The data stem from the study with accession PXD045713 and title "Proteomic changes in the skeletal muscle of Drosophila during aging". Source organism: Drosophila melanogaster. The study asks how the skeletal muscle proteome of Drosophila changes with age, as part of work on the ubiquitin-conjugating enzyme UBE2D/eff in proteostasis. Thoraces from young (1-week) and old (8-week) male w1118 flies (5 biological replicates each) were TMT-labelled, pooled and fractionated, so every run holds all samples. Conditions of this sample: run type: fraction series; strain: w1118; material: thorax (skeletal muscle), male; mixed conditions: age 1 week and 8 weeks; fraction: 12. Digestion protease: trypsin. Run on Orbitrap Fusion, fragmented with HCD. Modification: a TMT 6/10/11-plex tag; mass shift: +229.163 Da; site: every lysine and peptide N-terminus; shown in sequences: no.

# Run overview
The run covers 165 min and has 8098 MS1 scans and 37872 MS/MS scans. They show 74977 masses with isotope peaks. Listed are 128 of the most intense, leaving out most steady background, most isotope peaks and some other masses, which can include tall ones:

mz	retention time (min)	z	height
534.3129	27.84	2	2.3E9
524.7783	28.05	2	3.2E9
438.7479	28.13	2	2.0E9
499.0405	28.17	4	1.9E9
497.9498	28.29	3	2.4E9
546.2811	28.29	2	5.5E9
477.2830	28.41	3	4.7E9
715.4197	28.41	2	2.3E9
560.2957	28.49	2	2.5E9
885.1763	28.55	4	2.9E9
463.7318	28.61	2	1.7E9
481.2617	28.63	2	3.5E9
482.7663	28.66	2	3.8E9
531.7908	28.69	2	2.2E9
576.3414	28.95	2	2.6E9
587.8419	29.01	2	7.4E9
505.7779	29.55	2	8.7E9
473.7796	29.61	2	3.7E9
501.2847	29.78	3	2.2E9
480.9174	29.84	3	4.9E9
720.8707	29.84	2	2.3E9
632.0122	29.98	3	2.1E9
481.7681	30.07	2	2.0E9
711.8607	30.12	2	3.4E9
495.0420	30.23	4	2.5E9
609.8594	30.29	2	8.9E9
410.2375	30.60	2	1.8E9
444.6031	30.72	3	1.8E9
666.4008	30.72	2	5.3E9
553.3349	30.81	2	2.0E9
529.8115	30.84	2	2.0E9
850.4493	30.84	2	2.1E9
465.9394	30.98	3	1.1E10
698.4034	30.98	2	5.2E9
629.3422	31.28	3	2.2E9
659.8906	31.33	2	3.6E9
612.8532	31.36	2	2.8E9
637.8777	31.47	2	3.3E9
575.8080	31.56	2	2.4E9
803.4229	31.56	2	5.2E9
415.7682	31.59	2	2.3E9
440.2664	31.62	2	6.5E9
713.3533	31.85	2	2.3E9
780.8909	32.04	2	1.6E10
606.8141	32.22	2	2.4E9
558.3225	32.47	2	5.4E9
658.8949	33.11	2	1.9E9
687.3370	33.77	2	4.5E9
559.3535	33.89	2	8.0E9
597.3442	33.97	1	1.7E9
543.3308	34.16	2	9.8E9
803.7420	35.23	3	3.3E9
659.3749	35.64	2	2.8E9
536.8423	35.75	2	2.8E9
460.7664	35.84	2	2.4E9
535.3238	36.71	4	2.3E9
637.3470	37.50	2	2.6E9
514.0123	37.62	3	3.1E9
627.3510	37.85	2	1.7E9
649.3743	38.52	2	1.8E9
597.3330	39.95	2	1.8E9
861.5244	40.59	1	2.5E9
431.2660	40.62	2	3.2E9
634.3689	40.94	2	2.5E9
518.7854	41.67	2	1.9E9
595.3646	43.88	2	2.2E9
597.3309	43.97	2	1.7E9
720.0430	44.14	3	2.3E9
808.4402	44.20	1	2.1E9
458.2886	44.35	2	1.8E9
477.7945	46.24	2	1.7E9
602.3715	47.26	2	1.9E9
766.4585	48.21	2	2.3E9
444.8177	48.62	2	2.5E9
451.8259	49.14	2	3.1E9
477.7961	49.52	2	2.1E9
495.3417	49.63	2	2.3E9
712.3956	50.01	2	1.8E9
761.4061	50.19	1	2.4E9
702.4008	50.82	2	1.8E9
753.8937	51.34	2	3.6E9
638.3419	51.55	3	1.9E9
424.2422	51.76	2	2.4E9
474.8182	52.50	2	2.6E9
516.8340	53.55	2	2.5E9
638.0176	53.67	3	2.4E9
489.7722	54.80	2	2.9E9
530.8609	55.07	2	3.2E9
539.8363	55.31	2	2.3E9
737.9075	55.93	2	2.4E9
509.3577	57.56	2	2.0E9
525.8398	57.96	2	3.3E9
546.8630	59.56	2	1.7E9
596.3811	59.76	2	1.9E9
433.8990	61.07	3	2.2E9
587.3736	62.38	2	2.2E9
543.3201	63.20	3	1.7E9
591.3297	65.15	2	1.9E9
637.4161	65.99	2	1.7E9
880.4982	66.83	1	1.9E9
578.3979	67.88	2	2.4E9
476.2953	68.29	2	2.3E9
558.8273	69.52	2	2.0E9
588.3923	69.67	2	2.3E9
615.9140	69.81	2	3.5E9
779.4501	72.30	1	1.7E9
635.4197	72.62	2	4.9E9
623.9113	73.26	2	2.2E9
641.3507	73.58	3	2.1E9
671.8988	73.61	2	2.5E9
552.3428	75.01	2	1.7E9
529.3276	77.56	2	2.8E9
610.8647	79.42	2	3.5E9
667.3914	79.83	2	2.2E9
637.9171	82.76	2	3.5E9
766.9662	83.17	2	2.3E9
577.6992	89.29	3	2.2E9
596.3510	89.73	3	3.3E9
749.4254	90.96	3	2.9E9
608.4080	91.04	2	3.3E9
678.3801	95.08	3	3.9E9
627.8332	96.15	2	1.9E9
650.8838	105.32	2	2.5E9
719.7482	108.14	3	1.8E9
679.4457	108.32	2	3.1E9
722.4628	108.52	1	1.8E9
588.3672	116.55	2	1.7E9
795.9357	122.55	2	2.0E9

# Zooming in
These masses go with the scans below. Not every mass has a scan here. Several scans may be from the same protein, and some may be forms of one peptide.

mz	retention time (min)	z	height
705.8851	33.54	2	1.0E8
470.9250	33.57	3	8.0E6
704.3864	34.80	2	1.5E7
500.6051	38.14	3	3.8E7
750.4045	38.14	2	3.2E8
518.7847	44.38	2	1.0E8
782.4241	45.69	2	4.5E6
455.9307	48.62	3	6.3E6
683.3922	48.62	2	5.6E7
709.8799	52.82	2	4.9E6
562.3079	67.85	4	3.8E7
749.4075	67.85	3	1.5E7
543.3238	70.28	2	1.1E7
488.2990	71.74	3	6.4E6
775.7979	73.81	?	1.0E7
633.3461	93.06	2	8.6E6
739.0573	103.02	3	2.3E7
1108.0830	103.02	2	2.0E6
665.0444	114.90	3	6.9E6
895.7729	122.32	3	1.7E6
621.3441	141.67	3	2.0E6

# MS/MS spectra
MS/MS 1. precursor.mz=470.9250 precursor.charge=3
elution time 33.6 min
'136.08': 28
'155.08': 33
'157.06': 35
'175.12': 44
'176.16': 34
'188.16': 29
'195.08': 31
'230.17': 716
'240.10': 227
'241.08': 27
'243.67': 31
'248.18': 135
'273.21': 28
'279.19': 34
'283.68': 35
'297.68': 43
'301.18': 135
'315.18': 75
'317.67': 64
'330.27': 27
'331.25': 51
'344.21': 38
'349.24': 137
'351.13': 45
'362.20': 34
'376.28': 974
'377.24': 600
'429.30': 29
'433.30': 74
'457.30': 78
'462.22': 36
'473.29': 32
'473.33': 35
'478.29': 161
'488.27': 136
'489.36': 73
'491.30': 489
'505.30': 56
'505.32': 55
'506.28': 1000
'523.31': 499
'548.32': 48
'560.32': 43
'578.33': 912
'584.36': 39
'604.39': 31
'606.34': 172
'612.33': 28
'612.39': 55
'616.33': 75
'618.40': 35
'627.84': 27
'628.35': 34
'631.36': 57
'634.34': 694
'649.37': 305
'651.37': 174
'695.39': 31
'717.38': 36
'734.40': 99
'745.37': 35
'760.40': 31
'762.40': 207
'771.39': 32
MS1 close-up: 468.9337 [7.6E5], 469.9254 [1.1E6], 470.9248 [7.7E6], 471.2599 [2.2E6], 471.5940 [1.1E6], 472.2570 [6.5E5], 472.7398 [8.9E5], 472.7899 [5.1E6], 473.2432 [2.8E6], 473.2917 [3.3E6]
Annotation: y1 376.28, y2 491.30, y3 578.33, y4 649.37, b1 377.24, b2 506.28, b3 634.34, b4 762.40, y2-18 473.29, y3-18 560.32, y4-18 631.36, y5-17 760.40, b2-18 488.27, b3-18 616.33, b4-17 745.37, a1 349.24, a2 478.29, a3 606.34, a4 734.40, cleaved tag 230.17
Possible sequences:
* FEQQASDK | confident
From: Lysine--tRNA ligase (Aats-lys-RC, G7H7Z0)

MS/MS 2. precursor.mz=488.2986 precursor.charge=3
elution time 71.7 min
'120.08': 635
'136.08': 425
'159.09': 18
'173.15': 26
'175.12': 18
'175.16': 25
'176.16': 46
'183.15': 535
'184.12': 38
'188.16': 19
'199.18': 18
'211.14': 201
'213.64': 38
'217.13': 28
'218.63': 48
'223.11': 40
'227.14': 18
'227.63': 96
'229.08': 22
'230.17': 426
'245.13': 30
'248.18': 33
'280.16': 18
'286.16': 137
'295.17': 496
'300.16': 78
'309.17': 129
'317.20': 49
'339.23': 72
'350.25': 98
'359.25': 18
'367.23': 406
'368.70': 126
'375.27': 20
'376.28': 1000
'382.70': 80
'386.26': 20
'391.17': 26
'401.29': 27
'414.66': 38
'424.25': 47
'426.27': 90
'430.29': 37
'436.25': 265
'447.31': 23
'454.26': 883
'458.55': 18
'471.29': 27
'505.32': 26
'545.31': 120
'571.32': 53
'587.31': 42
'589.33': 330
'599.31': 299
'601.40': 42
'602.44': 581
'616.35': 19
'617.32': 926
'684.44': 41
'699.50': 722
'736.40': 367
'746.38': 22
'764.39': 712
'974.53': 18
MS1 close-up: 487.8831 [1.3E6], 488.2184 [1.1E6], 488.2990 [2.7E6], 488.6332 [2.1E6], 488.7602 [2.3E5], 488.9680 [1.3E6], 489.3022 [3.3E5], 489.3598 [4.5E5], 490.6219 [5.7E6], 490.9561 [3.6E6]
Annotation: y1 376.28, y3 602.44, y4 699.50, y4^2+ 350.25, y6^2+ 505.32, b1 367.23, b1^2+ 184.12, b2 454.26, b2^2+ 227.63, b3 617.32, b3^2+ 309.17, b4 764.39, b4^2+ 382.70, b6 974.53, y1-17 359.25, b2-18 436.25, b2-18^2+ 218.63, b3-18 599.31, b3-18^2+ 300.16, b4-18 746.38, a1 339.23, a2 426.27, a3 589.33, a4 736.40, int. PI-28 183.15, int. PI 211.14, int. FP-28 217.13, int. FP 245.13, immonium F 120.08, immonium Y 136.08, cleaved tag 230.17
Possible sequences:
* HSYFPIIK | confident
From: N-alpha-acetyltransferase 35, NatC auxiliary subunit homolog (Naa35, Q9W1A2)

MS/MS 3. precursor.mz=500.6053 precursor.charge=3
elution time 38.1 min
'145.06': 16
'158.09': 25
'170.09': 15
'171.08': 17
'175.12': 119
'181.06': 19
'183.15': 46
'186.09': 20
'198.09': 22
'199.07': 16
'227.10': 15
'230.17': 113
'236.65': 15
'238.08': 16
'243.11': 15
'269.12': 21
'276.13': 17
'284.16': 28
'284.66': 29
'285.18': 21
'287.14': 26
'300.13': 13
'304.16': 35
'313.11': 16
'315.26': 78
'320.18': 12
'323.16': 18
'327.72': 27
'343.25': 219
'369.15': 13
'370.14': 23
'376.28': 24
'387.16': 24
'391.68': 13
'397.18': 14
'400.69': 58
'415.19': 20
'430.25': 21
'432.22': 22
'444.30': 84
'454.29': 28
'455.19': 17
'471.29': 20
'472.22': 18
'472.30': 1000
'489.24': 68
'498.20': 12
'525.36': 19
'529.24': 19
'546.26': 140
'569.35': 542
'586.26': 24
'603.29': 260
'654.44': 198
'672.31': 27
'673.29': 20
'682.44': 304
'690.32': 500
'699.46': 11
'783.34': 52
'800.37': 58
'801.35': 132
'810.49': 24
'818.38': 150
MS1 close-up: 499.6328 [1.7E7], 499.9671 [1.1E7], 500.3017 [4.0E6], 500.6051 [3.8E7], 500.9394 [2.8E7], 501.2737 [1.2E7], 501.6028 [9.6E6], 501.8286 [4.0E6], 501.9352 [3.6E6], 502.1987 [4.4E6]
Annotation: y1 175.12, y2 304.16, y3 432.22, y4 489.24, y5 546.26, y6 603.29, y7 690.32, y8 818.38, b1 343.25, b2 472.30, b3 569.35, b4 682.44, b5 810.49, y1-17 158.09, y2-17 287.14, y3-17 415.19, y4-17 472.22, y5-17 529.24, y6-17 586.26, y7-18 672.31, y7-17 673.29, y8-18 800.37, y8-17 801.35, y8-18^2+ 400.69, b2-18 454.29, a1 315.26, a2 444.30, a4 654.44, int. SG 145.06, int. GQ 186.09, int. EP 227.10, int. GGQ 243.11, int. GGGQ 300.13, cleaved tag 230.17
Possible sequences:
* LEPIQSGGGQER | confident
From: Cysteine desulfurase, mitochondrial (Nfs1, Q9VKD3)

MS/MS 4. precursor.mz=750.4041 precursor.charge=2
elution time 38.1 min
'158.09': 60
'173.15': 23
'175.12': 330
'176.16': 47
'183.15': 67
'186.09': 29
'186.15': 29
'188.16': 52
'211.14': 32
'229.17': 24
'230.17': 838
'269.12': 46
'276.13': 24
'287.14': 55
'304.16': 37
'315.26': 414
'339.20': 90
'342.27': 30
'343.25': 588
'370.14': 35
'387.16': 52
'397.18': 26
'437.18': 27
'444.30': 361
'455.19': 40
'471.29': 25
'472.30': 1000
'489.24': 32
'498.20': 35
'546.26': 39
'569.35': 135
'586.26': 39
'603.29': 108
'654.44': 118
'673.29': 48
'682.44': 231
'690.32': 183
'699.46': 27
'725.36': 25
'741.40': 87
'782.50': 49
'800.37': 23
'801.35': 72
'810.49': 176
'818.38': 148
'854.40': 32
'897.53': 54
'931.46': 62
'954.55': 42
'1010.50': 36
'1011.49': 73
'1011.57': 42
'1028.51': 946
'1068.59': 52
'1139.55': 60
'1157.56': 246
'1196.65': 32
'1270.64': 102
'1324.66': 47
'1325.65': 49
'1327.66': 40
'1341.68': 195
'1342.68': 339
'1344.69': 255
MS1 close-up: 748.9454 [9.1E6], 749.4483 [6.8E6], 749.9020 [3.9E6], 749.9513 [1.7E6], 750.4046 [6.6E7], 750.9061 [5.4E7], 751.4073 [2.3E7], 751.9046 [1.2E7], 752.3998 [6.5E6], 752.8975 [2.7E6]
The same neutral mass as scan 3, in a different charge state and at about the same time. The peaks in common include that scan's b5, y1, y2, y4, y5, y6, y7 and y8.
Annotation: y1 175.12, y2 304.16, y4 489.24, y5 546.26, y6 603.29, y7 690.32, y8 818.38, y9 931.46, y10 1028.51, y11 1157.56, b1 343.25, b2 472.30, b3 569.35, b4 682.44, b5 810.49, b6 897.53, b7 954.55, b8 1011.57, b9 1068.59, b10 1196.65, y1-17 158.09, y2-17 287.14, y6-17 586.26, y7-17 673.29, y8-18 800.37, y8-17 801.35, y10-18 1010.50, y10-17 1011.49, y11-18 1139.55, a1 315.26, a2 444.30, a4 654.44, a5 782.50, parent-18^2+ 741.40, int. PI-28 183.15, int. GQ 186.09, int. PI 211.14, int. PIQ 339.20, cleaved tag 230.17
Possible sequences:
* LEPIQSGGGQER | confident
From: Cysteine desulfurase, mitochondrial (Nfs1, Q9VKD3)

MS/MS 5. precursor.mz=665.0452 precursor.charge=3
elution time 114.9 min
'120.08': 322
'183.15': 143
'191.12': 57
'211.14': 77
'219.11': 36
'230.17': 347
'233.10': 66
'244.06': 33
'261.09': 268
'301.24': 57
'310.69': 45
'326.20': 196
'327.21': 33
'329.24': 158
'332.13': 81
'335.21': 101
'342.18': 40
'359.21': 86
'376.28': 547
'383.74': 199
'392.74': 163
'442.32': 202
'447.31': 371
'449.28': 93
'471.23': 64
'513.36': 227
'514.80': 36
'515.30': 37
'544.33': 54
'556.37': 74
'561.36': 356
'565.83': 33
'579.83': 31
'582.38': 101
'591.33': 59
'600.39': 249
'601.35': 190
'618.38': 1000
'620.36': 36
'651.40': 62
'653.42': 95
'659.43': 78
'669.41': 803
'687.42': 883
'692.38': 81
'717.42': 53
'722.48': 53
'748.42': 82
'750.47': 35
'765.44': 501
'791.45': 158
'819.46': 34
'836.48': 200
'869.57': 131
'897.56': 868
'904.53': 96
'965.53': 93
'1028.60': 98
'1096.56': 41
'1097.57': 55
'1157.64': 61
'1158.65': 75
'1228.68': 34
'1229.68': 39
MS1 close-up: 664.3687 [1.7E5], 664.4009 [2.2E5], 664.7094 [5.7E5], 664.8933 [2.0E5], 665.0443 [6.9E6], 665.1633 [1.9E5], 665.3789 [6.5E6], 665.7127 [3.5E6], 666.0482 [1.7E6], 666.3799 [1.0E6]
Annotation: y1 376.28, y2 447.31, y3 561.36, y4 618.38, y5 765.44, y6 836.48, y7 965.53, y8 1096.56, b1 329.24, b2 442.32, b3 513.36, b4 600.39, b5 687.42, b7 897.56, b8 1028.60, b9 1157.64, b10 1228.68, y3-17 544.33, y4-17 601.35, y5-17 748.42, y6-17 819.46, b4-18 582.38, b5-18 669.41, a1 301.24, a5 659.43, a7 869.57, int. PI-28 183.15, int. AF-28 191.12, int. PI 211.14, int. AF 219.11, int. ME-28 233.10, int. ME 261.09, int. MEA 332.13, int. PIM 342.18, int. PIME 471.23, immonium F 120.08, cleaved tag 230.17, y8 isotope 1097.57, b9 isotope 1158.65, b10 isotope 1229.68
Possible sequences:
* VLASSPIMEAFGNAK | confident
From: Dilute class unconventional myosin, isoform C (didum, A1Z6Z8)

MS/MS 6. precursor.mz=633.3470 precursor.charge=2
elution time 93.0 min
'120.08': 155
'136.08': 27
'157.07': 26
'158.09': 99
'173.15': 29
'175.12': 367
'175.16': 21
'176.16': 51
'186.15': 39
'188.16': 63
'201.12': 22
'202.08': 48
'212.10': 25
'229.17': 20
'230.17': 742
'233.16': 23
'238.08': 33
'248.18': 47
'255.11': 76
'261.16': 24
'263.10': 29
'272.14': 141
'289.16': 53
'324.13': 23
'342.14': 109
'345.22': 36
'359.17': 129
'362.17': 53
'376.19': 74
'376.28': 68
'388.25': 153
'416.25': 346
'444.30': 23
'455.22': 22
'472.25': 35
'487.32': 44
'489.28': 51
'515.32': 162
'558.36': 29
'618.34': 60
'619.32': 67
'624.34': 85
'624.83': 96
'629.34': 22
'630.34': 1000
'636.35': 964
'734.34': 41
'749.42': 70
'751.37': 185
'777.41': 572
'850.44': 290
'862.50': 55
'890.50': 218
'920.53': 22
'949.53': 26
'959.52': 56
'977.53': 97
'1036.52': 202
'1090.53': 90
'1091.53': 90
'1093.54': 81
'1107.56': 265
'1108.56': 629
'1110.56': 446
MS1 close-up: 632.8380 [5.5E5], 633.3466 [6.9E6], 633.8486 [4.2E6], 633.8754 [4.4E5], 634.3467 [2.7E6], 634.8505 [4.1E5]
Annotation: y1 175.12, y2 289.16, y3 376.19, y4 489.28, y5 636.35, y6 751.37, y7 850.44, b1 416.25, b2 515.32, b3 630.34, b4 777.41, b5 890.50, b6 977.53, y1-17 158.09, y2-17 272.14, y3-17 359.17, y4-17 472.25, y5-18 618.34, y5-17 619.32, y6-17 734.34, b6-18 959.52, a1 388.25, a2 487.32, a4 749.42, a5 862.50, a6 949.53, parent-18^2+ 624.34, parent-17^2+ 624.83, int. LS 201.12, int. SN 202.08, int. FL-28 233.16, int. FL 261.16, int. DF 263.10, int. VDF 362.17, immonium F 120.08, cleaved tag 230.17
Possible sequences:
* WVDFLSNR | confident
From: Cysteine desulfurase, mitochondrial (Nfs1, Q9VKD3)

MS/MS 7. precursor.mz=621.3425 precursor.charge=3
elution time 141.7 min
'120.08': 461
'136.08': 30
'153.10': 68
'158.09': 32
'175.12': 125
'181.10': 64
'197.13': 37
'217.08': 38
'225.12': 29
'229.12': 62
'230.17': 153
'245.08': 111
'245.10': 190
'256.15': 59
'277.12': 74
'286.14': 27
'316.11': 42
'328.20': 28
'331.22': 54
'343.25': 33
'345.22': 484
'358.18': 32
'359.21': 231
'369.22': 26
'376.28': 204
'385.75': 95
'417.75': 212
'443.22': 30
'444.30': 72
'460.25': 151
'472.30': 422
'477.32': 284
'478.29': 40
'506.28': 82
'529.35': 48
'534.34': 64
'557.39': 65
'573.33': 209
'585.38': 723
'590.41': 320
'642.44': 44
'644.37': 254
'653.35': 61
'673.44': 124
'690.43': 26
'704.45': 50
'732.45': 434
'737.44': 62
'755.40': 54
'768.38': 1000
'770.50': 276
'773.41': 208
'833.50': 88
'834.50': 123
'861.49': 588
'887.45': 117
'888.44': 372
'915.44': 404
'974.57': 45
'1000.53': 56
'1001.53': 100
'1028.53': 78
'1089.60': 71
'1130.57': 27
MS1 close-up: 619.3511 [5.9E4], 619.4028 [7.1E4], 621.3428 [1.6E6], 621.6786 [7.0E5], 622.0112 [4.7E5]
Annotation: y1 175.12, y3 345.22, y4 460.25, y5 573.33, y6 644.37, y7 773.41, y8 888.44, y9 1001.53, y10 1130.57, b1 359.21, b2 472.30, b3 585.38, b4 732.45, b5 861.49, b6 974.57, b7 1089.60, y1-17 158.09, y3-17 328.20, y4-17 443.22, y7-18 755.40, a1 331.22, a2 444.30, a3 557.39, a4 704.45, a5 833.50, int. DE-28 217.08, int. ID 229.12, int. DE 245.08, int. FE 277.12, int. LDG 286.14, int. DEA 316.11, immonium F 120.08, cleaved tag 230.17
Possible sequences:
* EIIFEIDEALDGIR | confident
From: Asparagine synthetase [glutamine-hydrolyzing] (AsnS, Q7KTW9)
Another precursor seems to contribute: EFFDFIPM[Oxidation]LTK, 3+, precursor 621.35. Ions: y1 376.28, y2 477.32, b2 506.28, y3 590.41, b3 653.35, y4 737.44, b4 768.38, y5 834.50, b5 915.44, b6 1028.53

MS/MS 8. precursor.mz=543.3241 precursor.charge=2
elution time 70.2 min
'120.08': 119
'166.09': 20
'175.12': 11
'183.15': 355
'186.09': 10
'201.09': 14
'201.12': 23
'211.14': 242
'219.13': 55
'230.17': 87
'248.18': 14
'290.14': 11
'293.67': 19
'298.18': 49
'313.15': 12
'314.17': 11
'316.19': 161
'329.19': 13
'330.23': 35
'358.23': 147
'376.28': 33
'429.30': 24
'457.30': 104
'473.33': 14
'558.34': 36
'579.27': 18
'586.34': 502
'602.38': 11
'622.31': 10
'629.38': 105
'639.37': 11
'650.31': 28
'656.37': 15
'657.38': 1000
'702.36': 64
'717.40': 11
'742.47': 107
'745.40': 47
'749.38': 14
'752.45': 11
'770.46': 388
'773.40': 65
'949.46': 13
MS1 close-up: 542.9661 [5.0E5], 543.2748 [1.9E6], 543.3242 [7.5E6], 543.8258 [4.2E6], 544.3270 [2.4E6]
Annotation: y2 219.13, y3 316.19, b1 358.23, b2 457.30, b3 586.34, b4 657.38, b5 770.46, y2-18 201.12, y3-18 298.18, b4-18 639.37, b5-18 752.45, a1 330.23, a2 429.30, a3 558.34, a4 629.38, a5 742.47, int. IP-28 183.15, int. EA 201.09, int. IP 211.14, int. EAI 314.17, cleaved tag 230.17
Possible sequences:
* QVEAIPLS | fairly confident
From: Protoporphyrinogen oxidase (Ppox, Q9U8D0)

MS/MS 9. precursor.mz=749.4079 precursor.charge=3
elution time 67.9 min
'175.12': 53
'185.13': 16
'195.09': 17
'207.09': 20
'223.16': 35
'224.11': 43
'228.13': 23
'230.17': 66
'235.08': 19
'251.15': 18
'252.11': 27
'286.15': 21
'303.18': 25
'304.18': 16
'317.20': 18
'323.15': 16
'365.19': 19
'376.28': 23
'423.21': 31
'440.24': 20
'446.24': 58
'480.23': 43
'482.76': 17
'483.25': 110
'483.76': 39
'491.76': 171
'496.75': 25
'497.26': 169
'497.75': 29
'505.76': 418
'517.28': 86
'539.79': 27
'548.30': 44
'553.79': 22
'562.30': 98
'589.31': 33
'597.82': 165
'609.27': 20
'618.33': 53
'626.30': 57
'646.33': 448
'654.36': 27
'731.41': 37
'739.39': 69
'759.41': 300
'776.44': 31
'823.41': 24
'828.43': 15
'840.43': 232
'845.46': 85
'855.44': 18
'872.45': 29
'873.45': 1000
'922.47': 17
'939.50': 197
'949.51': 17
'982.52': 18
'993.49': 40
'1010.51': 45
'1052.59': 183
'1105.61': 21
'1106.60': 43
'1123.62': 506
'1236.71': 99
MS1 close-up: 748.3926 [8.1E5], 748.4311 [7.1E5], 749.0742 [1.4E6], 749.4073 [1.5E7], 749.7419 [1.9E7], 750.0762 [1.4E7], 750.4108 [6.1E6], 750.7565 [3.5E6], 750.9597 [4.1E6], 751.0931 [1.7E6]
Annotation: y1 175.12, y2 303.18, y3 440.24, y4 497.26, y5 626.30, y6 739.39, y7 840.43, y8 939.50, y9 1052.59, y10 1123.62, y11 1236.71, b1 317.20, b2 446.24, b3 517.28, b4 646.33, b5 759.41, b6 873.45, b7 1010.51, b7^2+ 505.76, b8^2+ 562.30, b9^2+ 597.82, b10^2+ 654.36, y2-17 286.15, y3-17 423.21, y4-17 480.23, y5-17 609.27, y7-17 823.41, y8-17 922.47, y10-18 1105.61, y10-17 1106.60, b6-18 855.44, b7-17 993.49, b7-18^2+ 496.75, b8-17^2+ 553.79, b9-17^2+ 589.31, a4 618.33, a5 731.41, a6 845.46, a7 982.52, int. IA 185.13, int. GH 195.09, int. HI-28 223.16, int. NH-28 224.11, int. IN 228.13, int. HI 251.15, int. NH 252.11, int. GHQ 323.15, int. INH 365.19, cleaved tag 230.17
Possible sequences:
* SEAEINHIALVTLEGHQR | confident
From: Flotillin-1 (Flo1, O61491)

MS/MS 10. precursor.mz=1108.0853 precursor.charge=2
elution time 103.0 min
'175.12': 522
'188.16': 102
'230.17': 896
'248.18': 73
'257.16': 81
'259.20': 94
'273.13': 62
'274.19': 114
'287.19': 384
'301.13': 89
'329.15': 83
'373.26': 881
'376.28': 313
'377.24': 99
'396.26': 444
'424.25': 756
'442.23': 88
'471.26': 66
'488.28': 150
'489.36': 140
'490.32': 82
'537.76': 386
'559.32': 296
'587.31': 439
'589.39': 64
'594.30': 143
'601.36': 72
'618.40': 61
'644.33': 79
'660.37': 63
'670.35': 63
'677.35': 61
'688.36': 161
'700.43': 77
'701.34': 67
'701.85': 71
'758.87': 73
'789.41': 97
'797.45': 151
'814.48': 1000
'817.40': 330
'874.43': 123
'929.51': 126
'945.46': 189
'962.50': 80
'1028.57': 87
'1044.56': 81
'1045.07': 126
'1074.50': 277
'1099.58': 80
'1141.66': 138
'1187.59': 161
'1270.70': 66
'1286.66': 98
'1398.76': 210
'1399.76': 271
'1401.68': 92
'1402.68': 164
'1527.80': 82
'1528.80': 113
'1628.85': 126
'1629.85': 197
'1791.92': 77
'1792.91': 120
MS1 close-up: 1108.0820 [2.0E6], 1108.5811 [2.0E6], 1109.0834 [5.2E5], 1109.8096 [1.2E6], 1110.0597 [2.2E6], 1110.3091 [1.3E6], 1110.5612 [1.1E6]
Annotation: y1 175.12, y2 274.19, y3 373.26, y4 488.28, y5 601.36, y6 700.43, y7 814.48, y8 929.51, y9 1028.57, y10 1141.66, y11 1270.70, y13 1398.76, y14 1527.80, y15 1628.85, y16 1791.92, b1 287.19, b2 424.25, b3 587.31, b4 688.36, b5 817.40, b6 874.43, b7 945.46, b8 1074.50, b9 1187.59, b9^2+ 594.30, b10 1286.66, b11 1401.68, b11^2+ 701.34, y2-17 257.16, y4-17 471.26, y7-17 797.45, b4-18 670.35, a1 259.20, a2 396.26, a3 559.32, a4 660.37, a5 789.41, int. HY-28 273.13, int. HY 301.13, int. VDN 329.15, int. LVDN 442.23, cleaved tag 230.17, b11^2+ isotope 701.85, y13 isotope 1399.76, y14 isotope 1528.80, y15 isotope 1629.85, y16 isotope 1792.91
Possible sequences:
* GHYTEGAELVDNVLDVVR | confident
From: Tubulin beta-3 chain (betaTub60D, P08841)

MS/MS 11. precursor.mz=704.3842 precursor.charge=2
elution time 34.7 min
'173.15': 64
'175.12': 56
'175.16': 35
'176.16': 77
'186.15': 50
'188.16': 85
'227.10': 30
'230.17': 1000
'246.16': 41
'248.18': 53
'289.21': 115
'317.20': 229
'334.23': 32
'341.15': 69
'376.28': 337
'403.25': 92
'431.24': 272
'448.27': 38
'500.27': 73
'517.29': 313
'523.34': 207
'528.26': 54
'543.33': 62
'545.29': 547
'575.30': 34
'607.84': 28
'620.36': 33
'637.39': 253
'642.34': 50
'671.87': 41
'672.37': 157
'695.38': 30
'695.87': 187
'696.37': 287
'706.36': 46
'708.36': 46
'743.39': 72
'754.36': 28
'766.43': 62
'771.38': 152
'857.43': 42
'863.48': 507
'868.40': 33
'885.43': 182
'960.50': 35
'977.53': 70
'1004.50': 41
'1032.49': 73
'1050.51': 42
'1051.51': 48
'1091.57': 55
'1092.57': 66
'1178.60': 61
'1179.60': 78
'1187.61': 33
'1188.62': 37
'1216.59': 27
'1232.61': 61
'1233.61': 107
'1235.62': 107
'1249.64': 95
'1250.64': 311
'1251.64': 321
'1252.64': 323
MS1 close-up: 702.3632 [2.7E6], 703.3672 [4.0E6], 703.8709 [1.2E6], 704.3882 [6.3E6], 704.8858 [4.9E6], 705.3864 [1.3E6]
Annotation: y1 376.28, y2 523.34, y3 637.39, y4 766.43, y5 863.48, y6 977.53, y7 1091.57, b1 317.20, b2 431.24, b3 545.29, b4 642.34, b5 771.38, b6 885.43, b7 1032.49, y3-17 620.36, y6-17 960.50, b3-17 528.26, b5-17 754.36, b6-17 868.40, a1 289.21, a2 403.25, a3 517.29, a5 743.39, a6 857.43, a7 1004.50, parent-18^2+ 695.38, parent-17^2+ 695.87, int. PE 227.10, int. NPE 341.15, cleaved tag 230.17, parent-17^2+ isotope 696.37, y7 isotope 1092.57
Possible sequences:
* SNNPENFK | confident
From: Golgi-localized, gamma-adaptin ear containing, ARF binding protein (Gga, Q9W329)

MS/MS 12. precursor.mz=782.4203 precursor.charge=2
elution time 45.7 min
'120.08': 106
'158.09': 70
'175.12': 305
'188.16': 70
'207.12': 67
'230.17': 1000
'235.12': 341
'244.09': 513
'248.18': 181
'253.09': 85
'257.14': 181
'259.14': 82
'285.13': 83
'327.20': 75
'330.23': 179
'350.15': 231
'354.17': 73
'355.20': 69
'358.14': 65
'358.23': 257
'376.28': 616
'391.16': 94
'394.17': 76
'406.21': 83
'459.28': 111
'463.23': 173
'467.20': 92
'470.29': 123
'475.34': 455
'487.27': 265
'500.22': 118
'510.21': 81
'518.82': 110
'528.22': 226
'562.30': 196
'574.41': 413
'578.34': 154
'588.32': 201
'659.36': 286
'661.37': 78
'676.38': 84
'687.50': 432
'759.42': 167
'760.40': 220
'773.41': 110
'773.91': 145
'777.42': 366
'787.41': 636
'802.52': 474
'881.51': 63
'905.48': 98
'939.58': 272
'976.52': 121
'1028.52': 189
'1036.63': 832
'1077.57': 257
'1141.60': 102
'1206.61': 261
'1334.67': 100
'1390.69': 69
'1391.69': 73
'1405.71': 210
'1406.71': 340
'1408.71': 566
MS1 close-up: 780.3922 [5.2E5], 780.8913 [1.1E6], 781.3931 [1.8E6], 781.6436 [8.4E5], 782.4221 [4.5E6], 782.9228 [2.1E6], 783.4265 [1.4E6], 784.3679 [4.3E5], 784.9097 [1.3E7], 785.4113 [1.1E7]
Annotation: y1 175.12, y7 777.42, y8 905.48, y9 976.52, y10 1077.57, y11 1206.61, b1 358.23, b2 487.27, b3 588.32, b4 659.36, b5 787.41, b8 1028.52, b9 1141.60, y1-17 158.09, y2-17 259.14, y3-17 406.21, y7-18 759.42, y7-17 760.40, a1 330.23, a2 459.28, parent-18^2+ 773.41, parent-17^2+ 773.91, int. PSGL 355.20, immonium F 120.08, cleaved tag 230.17
Possible sequences:
* QETAQPSGLFTR | confident
From: IP02589p (CG31873, Q1WW96)

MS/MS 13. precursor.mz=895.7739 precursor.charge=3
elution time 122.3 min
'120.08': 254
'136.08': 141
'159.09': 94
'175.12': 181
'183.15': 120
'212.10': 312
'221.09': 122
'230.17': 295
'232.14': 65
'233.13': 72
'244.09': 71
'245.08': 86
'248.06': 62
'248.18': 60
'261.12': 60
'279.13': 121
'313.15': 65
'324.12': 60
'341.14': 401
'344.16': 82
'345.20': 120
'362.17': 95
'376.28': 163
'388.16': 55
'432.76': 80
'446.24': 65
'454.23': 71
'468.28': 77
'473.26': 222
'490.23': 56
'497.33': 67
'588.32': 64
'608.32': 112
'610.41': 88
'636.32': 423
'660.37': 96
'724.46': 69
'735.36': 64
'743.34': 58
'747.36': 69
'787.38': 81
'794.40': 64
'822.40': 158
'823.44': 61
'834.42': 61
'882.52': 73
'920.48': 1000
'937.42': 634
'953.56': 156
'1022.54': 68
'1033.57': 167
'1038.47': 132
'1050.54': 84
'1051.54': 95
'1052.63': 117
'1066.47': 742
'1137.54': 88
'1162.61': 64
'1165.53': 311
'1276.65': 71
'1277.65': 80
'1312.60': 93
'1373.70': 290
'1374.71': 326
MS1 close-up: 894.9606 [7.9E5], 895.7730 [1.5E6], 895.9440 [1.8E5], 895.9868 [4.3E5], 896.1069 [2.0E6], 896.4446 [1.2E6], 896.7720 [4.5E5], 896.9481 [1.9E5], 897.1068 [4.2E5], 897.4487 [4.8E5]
Annotation: y1 175.12, y4 446.24, y6 660.37, y8 920.48, y9 1033.57, y10 1162.61, y11 1276.65, y12 1373.70, b1 345.20, b2 473.26, b3 636.32, b4 822.40, b5 937.42, b6 1066.47, b7 1165.53, b8 1312.60, a3 608.32, a4 794.40, a6 1038.47, a7 1137.54, int. PN 212.10, int. PY-28 233.13, int. NE 244.09, int. DE 245.08, int. PY 261.12, int. PNE 341.14, int. PYT-18 344.16, int. PYT 362.17, int. PNEL 454.23, immonium F 120.08, immonium Y 136.08, immonium W 159.09, cleaved tag 230.17, y11 isotope 1277.65, y12 isotope 1374.71
Possible sequences:
* DQYWDEVFPNELPYTIAAER | confident
From: Bestrophin 1, isoform C (Best1, A0A0B4K651)

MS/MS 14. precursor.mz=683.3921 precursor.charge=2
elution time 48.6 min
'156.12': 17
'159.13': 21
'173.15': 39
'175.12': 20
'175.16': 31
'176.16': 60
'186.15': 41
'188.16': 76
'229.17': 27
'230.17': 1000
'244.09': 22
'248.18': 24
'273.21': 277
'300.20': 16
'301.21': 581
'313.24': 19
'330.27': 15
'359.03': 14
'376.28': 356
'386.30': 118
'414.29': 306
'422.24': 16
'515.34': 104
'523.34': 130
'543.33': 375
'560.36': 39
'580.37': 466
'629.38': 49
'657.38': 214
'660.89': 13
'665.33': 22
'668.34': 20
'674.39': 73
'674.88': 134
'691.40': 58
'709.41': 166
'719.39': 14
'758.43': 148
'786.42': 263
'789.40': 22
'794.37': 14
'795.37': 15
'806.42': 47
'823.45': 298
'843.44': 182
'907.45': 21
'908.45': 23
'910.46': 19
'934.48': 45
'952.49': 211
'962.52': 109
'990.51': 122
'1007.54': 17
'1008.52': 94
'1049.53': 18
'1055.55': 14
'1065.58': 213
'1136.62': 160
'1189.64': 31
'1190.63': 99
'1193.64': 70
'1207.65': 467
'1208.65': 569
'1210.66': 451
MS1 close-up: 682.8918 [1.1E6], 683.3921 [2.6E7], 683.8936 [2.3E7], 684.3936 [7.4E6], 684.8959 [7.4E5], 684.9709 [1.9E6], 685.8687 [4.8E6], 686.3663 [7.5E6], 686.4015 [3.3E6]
Annotation: y1 376.28, y2 523.34, y3 580.37, y4 709.41, y5 823.45, y6 952.49, y7 1065.58, b1 301.21, b2 414.29, b3 543.33, b4 657.38, b5 786.42, b6 843.44, b7 990.51, y4-18 691.40, y5-17 806.42, y6-18 934.48, a1 273.21, a2 386.30, a3 515.34, a4 629.38, a5 758.43, a7 962.52, parent-18^2+ 674.39, parent-17^2+ 674.88, int. EN 244.09, cleaved tag 230.17
Possible sequences:
* ALENEGFK | confident
From: Cysteine desulfurase, mitochondrial (Nfs1, Q9VKD3)

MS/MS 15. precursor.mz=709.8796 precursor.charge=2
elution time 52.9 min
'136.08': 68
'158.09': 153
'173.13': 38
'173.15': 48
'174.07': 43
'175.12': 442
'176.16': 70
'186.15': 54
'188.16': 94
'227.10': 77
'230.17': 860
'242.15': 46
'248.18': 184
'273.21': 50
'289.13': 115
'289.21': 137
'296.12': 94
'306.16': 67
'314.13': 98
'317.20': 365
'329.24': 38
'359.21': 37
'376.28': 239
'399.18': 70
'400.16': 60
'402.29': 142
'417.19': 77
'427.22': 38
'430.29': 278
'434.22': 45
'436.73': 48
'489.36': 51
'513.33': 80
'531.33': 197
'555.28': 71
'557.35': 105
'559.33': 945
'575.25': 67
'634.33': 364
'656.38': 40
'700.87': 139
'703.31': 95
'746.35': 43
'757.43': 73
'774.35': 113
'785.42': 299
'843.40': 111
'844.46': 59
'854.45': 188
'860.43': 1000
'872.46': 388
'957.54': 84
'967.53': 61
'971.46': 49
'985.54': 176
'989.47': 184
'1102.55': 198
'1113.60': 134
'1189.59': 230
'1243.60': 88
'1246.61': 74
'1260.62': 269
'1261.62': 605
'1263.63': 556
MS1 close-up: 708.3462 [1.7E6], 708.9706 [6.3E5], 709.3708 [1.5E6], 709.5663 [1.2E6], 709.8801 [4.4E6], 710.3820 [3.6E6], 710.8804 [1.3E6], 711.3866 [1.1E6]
Annotation: y1 175.12, y2 306.16, y3 434.22, y5 634.33, y7 860.43, y8 989.47, y9 1102.55, b1 317.20, b2 430.29, b3 559.33, b4 656.38, b5 785.42, b6 872.46, b7 985.54, b8 1113.60, y1-17 158.09, y2-17 289.13, y3-17 417.19, y6-17 746.35, y7-17 843.40, y8-18 971.46, b6-18 854.45, b7-18 967.53, a1 289.21, a2 402.29, a3 531.33, a5 757.43, a6 844.46, a7 957.54, parent-18^2+ 700.87, int. EP 227.10, int. LQ 242.15, int. PES-18 296.12, int. PES 314.13, int. PESL 427.22, int. PESLQ 555.28, cleaved tag 230.17
Possible sequences:
* SLEPESLQMR | confident
From: Dilute class unconventional myosin, isoform C (didum, A1Z6Z8)

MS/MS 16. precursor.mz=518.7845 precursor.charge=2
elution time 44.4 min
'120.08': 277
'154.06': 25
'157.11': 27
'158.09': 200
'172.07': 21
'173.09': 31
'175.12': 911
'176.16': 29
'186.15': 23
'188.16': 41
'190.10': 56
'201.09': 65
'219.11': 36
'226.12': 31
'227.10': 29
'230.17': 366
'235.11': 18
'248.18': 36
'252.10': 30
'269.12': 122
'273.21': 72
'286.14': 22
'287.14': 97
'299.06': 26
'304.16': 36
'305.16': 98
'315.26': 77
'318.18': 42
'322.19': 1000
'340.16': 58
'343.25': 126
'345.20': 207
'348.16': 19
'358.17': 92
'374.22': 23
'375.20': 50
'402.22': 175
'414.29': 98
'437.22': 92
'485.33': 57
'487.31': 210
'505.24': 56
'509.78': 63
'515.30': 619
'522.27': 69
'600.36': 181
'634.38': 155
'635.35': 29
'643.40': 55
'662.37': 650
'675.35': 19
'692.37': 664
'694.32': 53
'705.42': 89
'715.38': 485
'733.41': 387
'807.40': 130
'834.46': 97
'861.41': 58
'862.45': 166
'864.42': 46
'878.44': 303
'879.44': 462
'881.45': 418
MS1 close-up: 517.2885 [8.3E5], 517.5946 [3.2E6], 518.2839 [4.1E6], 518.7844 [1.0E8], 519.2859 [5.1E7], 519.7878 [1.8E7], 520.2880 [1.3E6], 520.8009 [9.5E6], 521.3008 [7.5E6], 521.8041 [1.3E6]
Annotation: y1 175.12, y2 304.16, y3 375.20, y4 522.27, y5 635.35, y5^2+ 318.18, y6 692.37, b1 345.20, b2 402.22, b3 515.30, b4 662.37, b5 733.41, b6 862.45, y1-18 157.11, y1-17 158.09, y2-17 287.14, y3-17 358.17, y4-17 505.24, y6-17 675.35, a2 374.22, a3 487.31, a4 634.38, a5 705.42, a6 834.46, parent-18^2+ 509.78, int. AE-28 173.09, int. AE 201.09, int. FA 219.11, int. FAE 348.16, immonium F 120.08, cleaved tag 230.17
Possible sequences:
* DGLFAER | confident
From: Protoporphyrinogen oxidase (Ppox, Q9U8D0)

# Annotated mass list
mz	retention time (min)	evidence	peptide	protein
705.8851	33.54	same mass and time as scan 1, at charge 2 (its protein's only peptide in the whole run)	FEQQASDK	Aats-lys-RC (rests on one peptide)
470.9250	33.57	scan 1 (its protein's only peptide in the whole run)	FEQQASDK	Aats-lys-RC (rests on one peptide)
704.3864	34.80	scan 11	SNNPENFK	Gga
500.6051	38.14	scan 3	LEPIQSGGGQER	Nfs1
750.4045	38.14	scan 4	LEPIQSGGGQER	Nfs1
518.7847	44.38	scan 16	DGLFAER	Ppox
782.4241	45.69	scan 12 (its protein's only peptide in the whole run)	QETAQPSGLFTR	IP02589p (Q1WW96) (rests on one peptide)
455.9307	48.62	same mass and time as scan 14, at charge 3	ALENEGFK	Nfs1
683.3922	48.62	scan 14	ALENEGFK	Nfs1
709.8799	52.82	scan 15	SLEPESLQMR	didum
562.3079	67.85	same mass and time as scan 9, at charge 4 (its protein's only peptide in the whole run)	SEAEINHIALVTLEGHQR	Flo1 (rests on one peptide)
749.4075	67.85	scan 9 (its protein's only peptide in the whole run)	SEAEINHIALVTLEGHQR	Flo1 (rests on one peptide)
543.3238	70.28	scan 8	QVEAIPLS	Ppox
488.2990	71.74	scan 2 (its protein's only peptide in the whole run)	HSYFPIIK	Naa35 (rests on one peptide)
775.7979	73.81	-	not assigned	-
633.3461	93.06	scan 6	WVDFLSNR	Nfs1
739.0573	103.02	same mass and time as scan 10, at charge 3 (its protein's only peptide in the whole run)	GHYTEGAELVDNVLDVVR	betaTub60D (rests on one peptide)
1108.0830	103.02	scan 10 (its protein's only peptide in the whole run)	GHYTEGAELVDNVLDVVR	betaTub60D (rests on one peptide)
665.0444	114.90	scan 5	VLASSPIMEAFGNAK	didum
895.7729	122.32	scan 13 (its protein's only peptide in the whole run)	DQYWDEVFPNELPYTIAAER	Best1 (rests on one peptide)
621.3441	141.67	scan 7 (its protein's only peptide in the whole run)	EIIFEIDEALDGIR	AsnS (rests on one peptide)

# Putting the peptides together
- Scans 3, 4, 6 and 14: 3 peptides of Cysteine desulfurase, mitochondrial (Nfs1, Q9VKD3). These scans cover residues 170-177, 283-294 and 326-333 of its 462 residues.
- Scans 5 and 15: 2 peptides of Dilute class unconventional myosin, isoform C (didum, A1Z6Z8). These scans cover residues 197-211 and 1259-1268 of its 1800 residues.
- Scans 8 and 16: 2 peptides of Protoporphyrinogen oxidase (Ppox, Q9U8D0). These scans cover residues 214-220 and 468-475 of its 475 residues.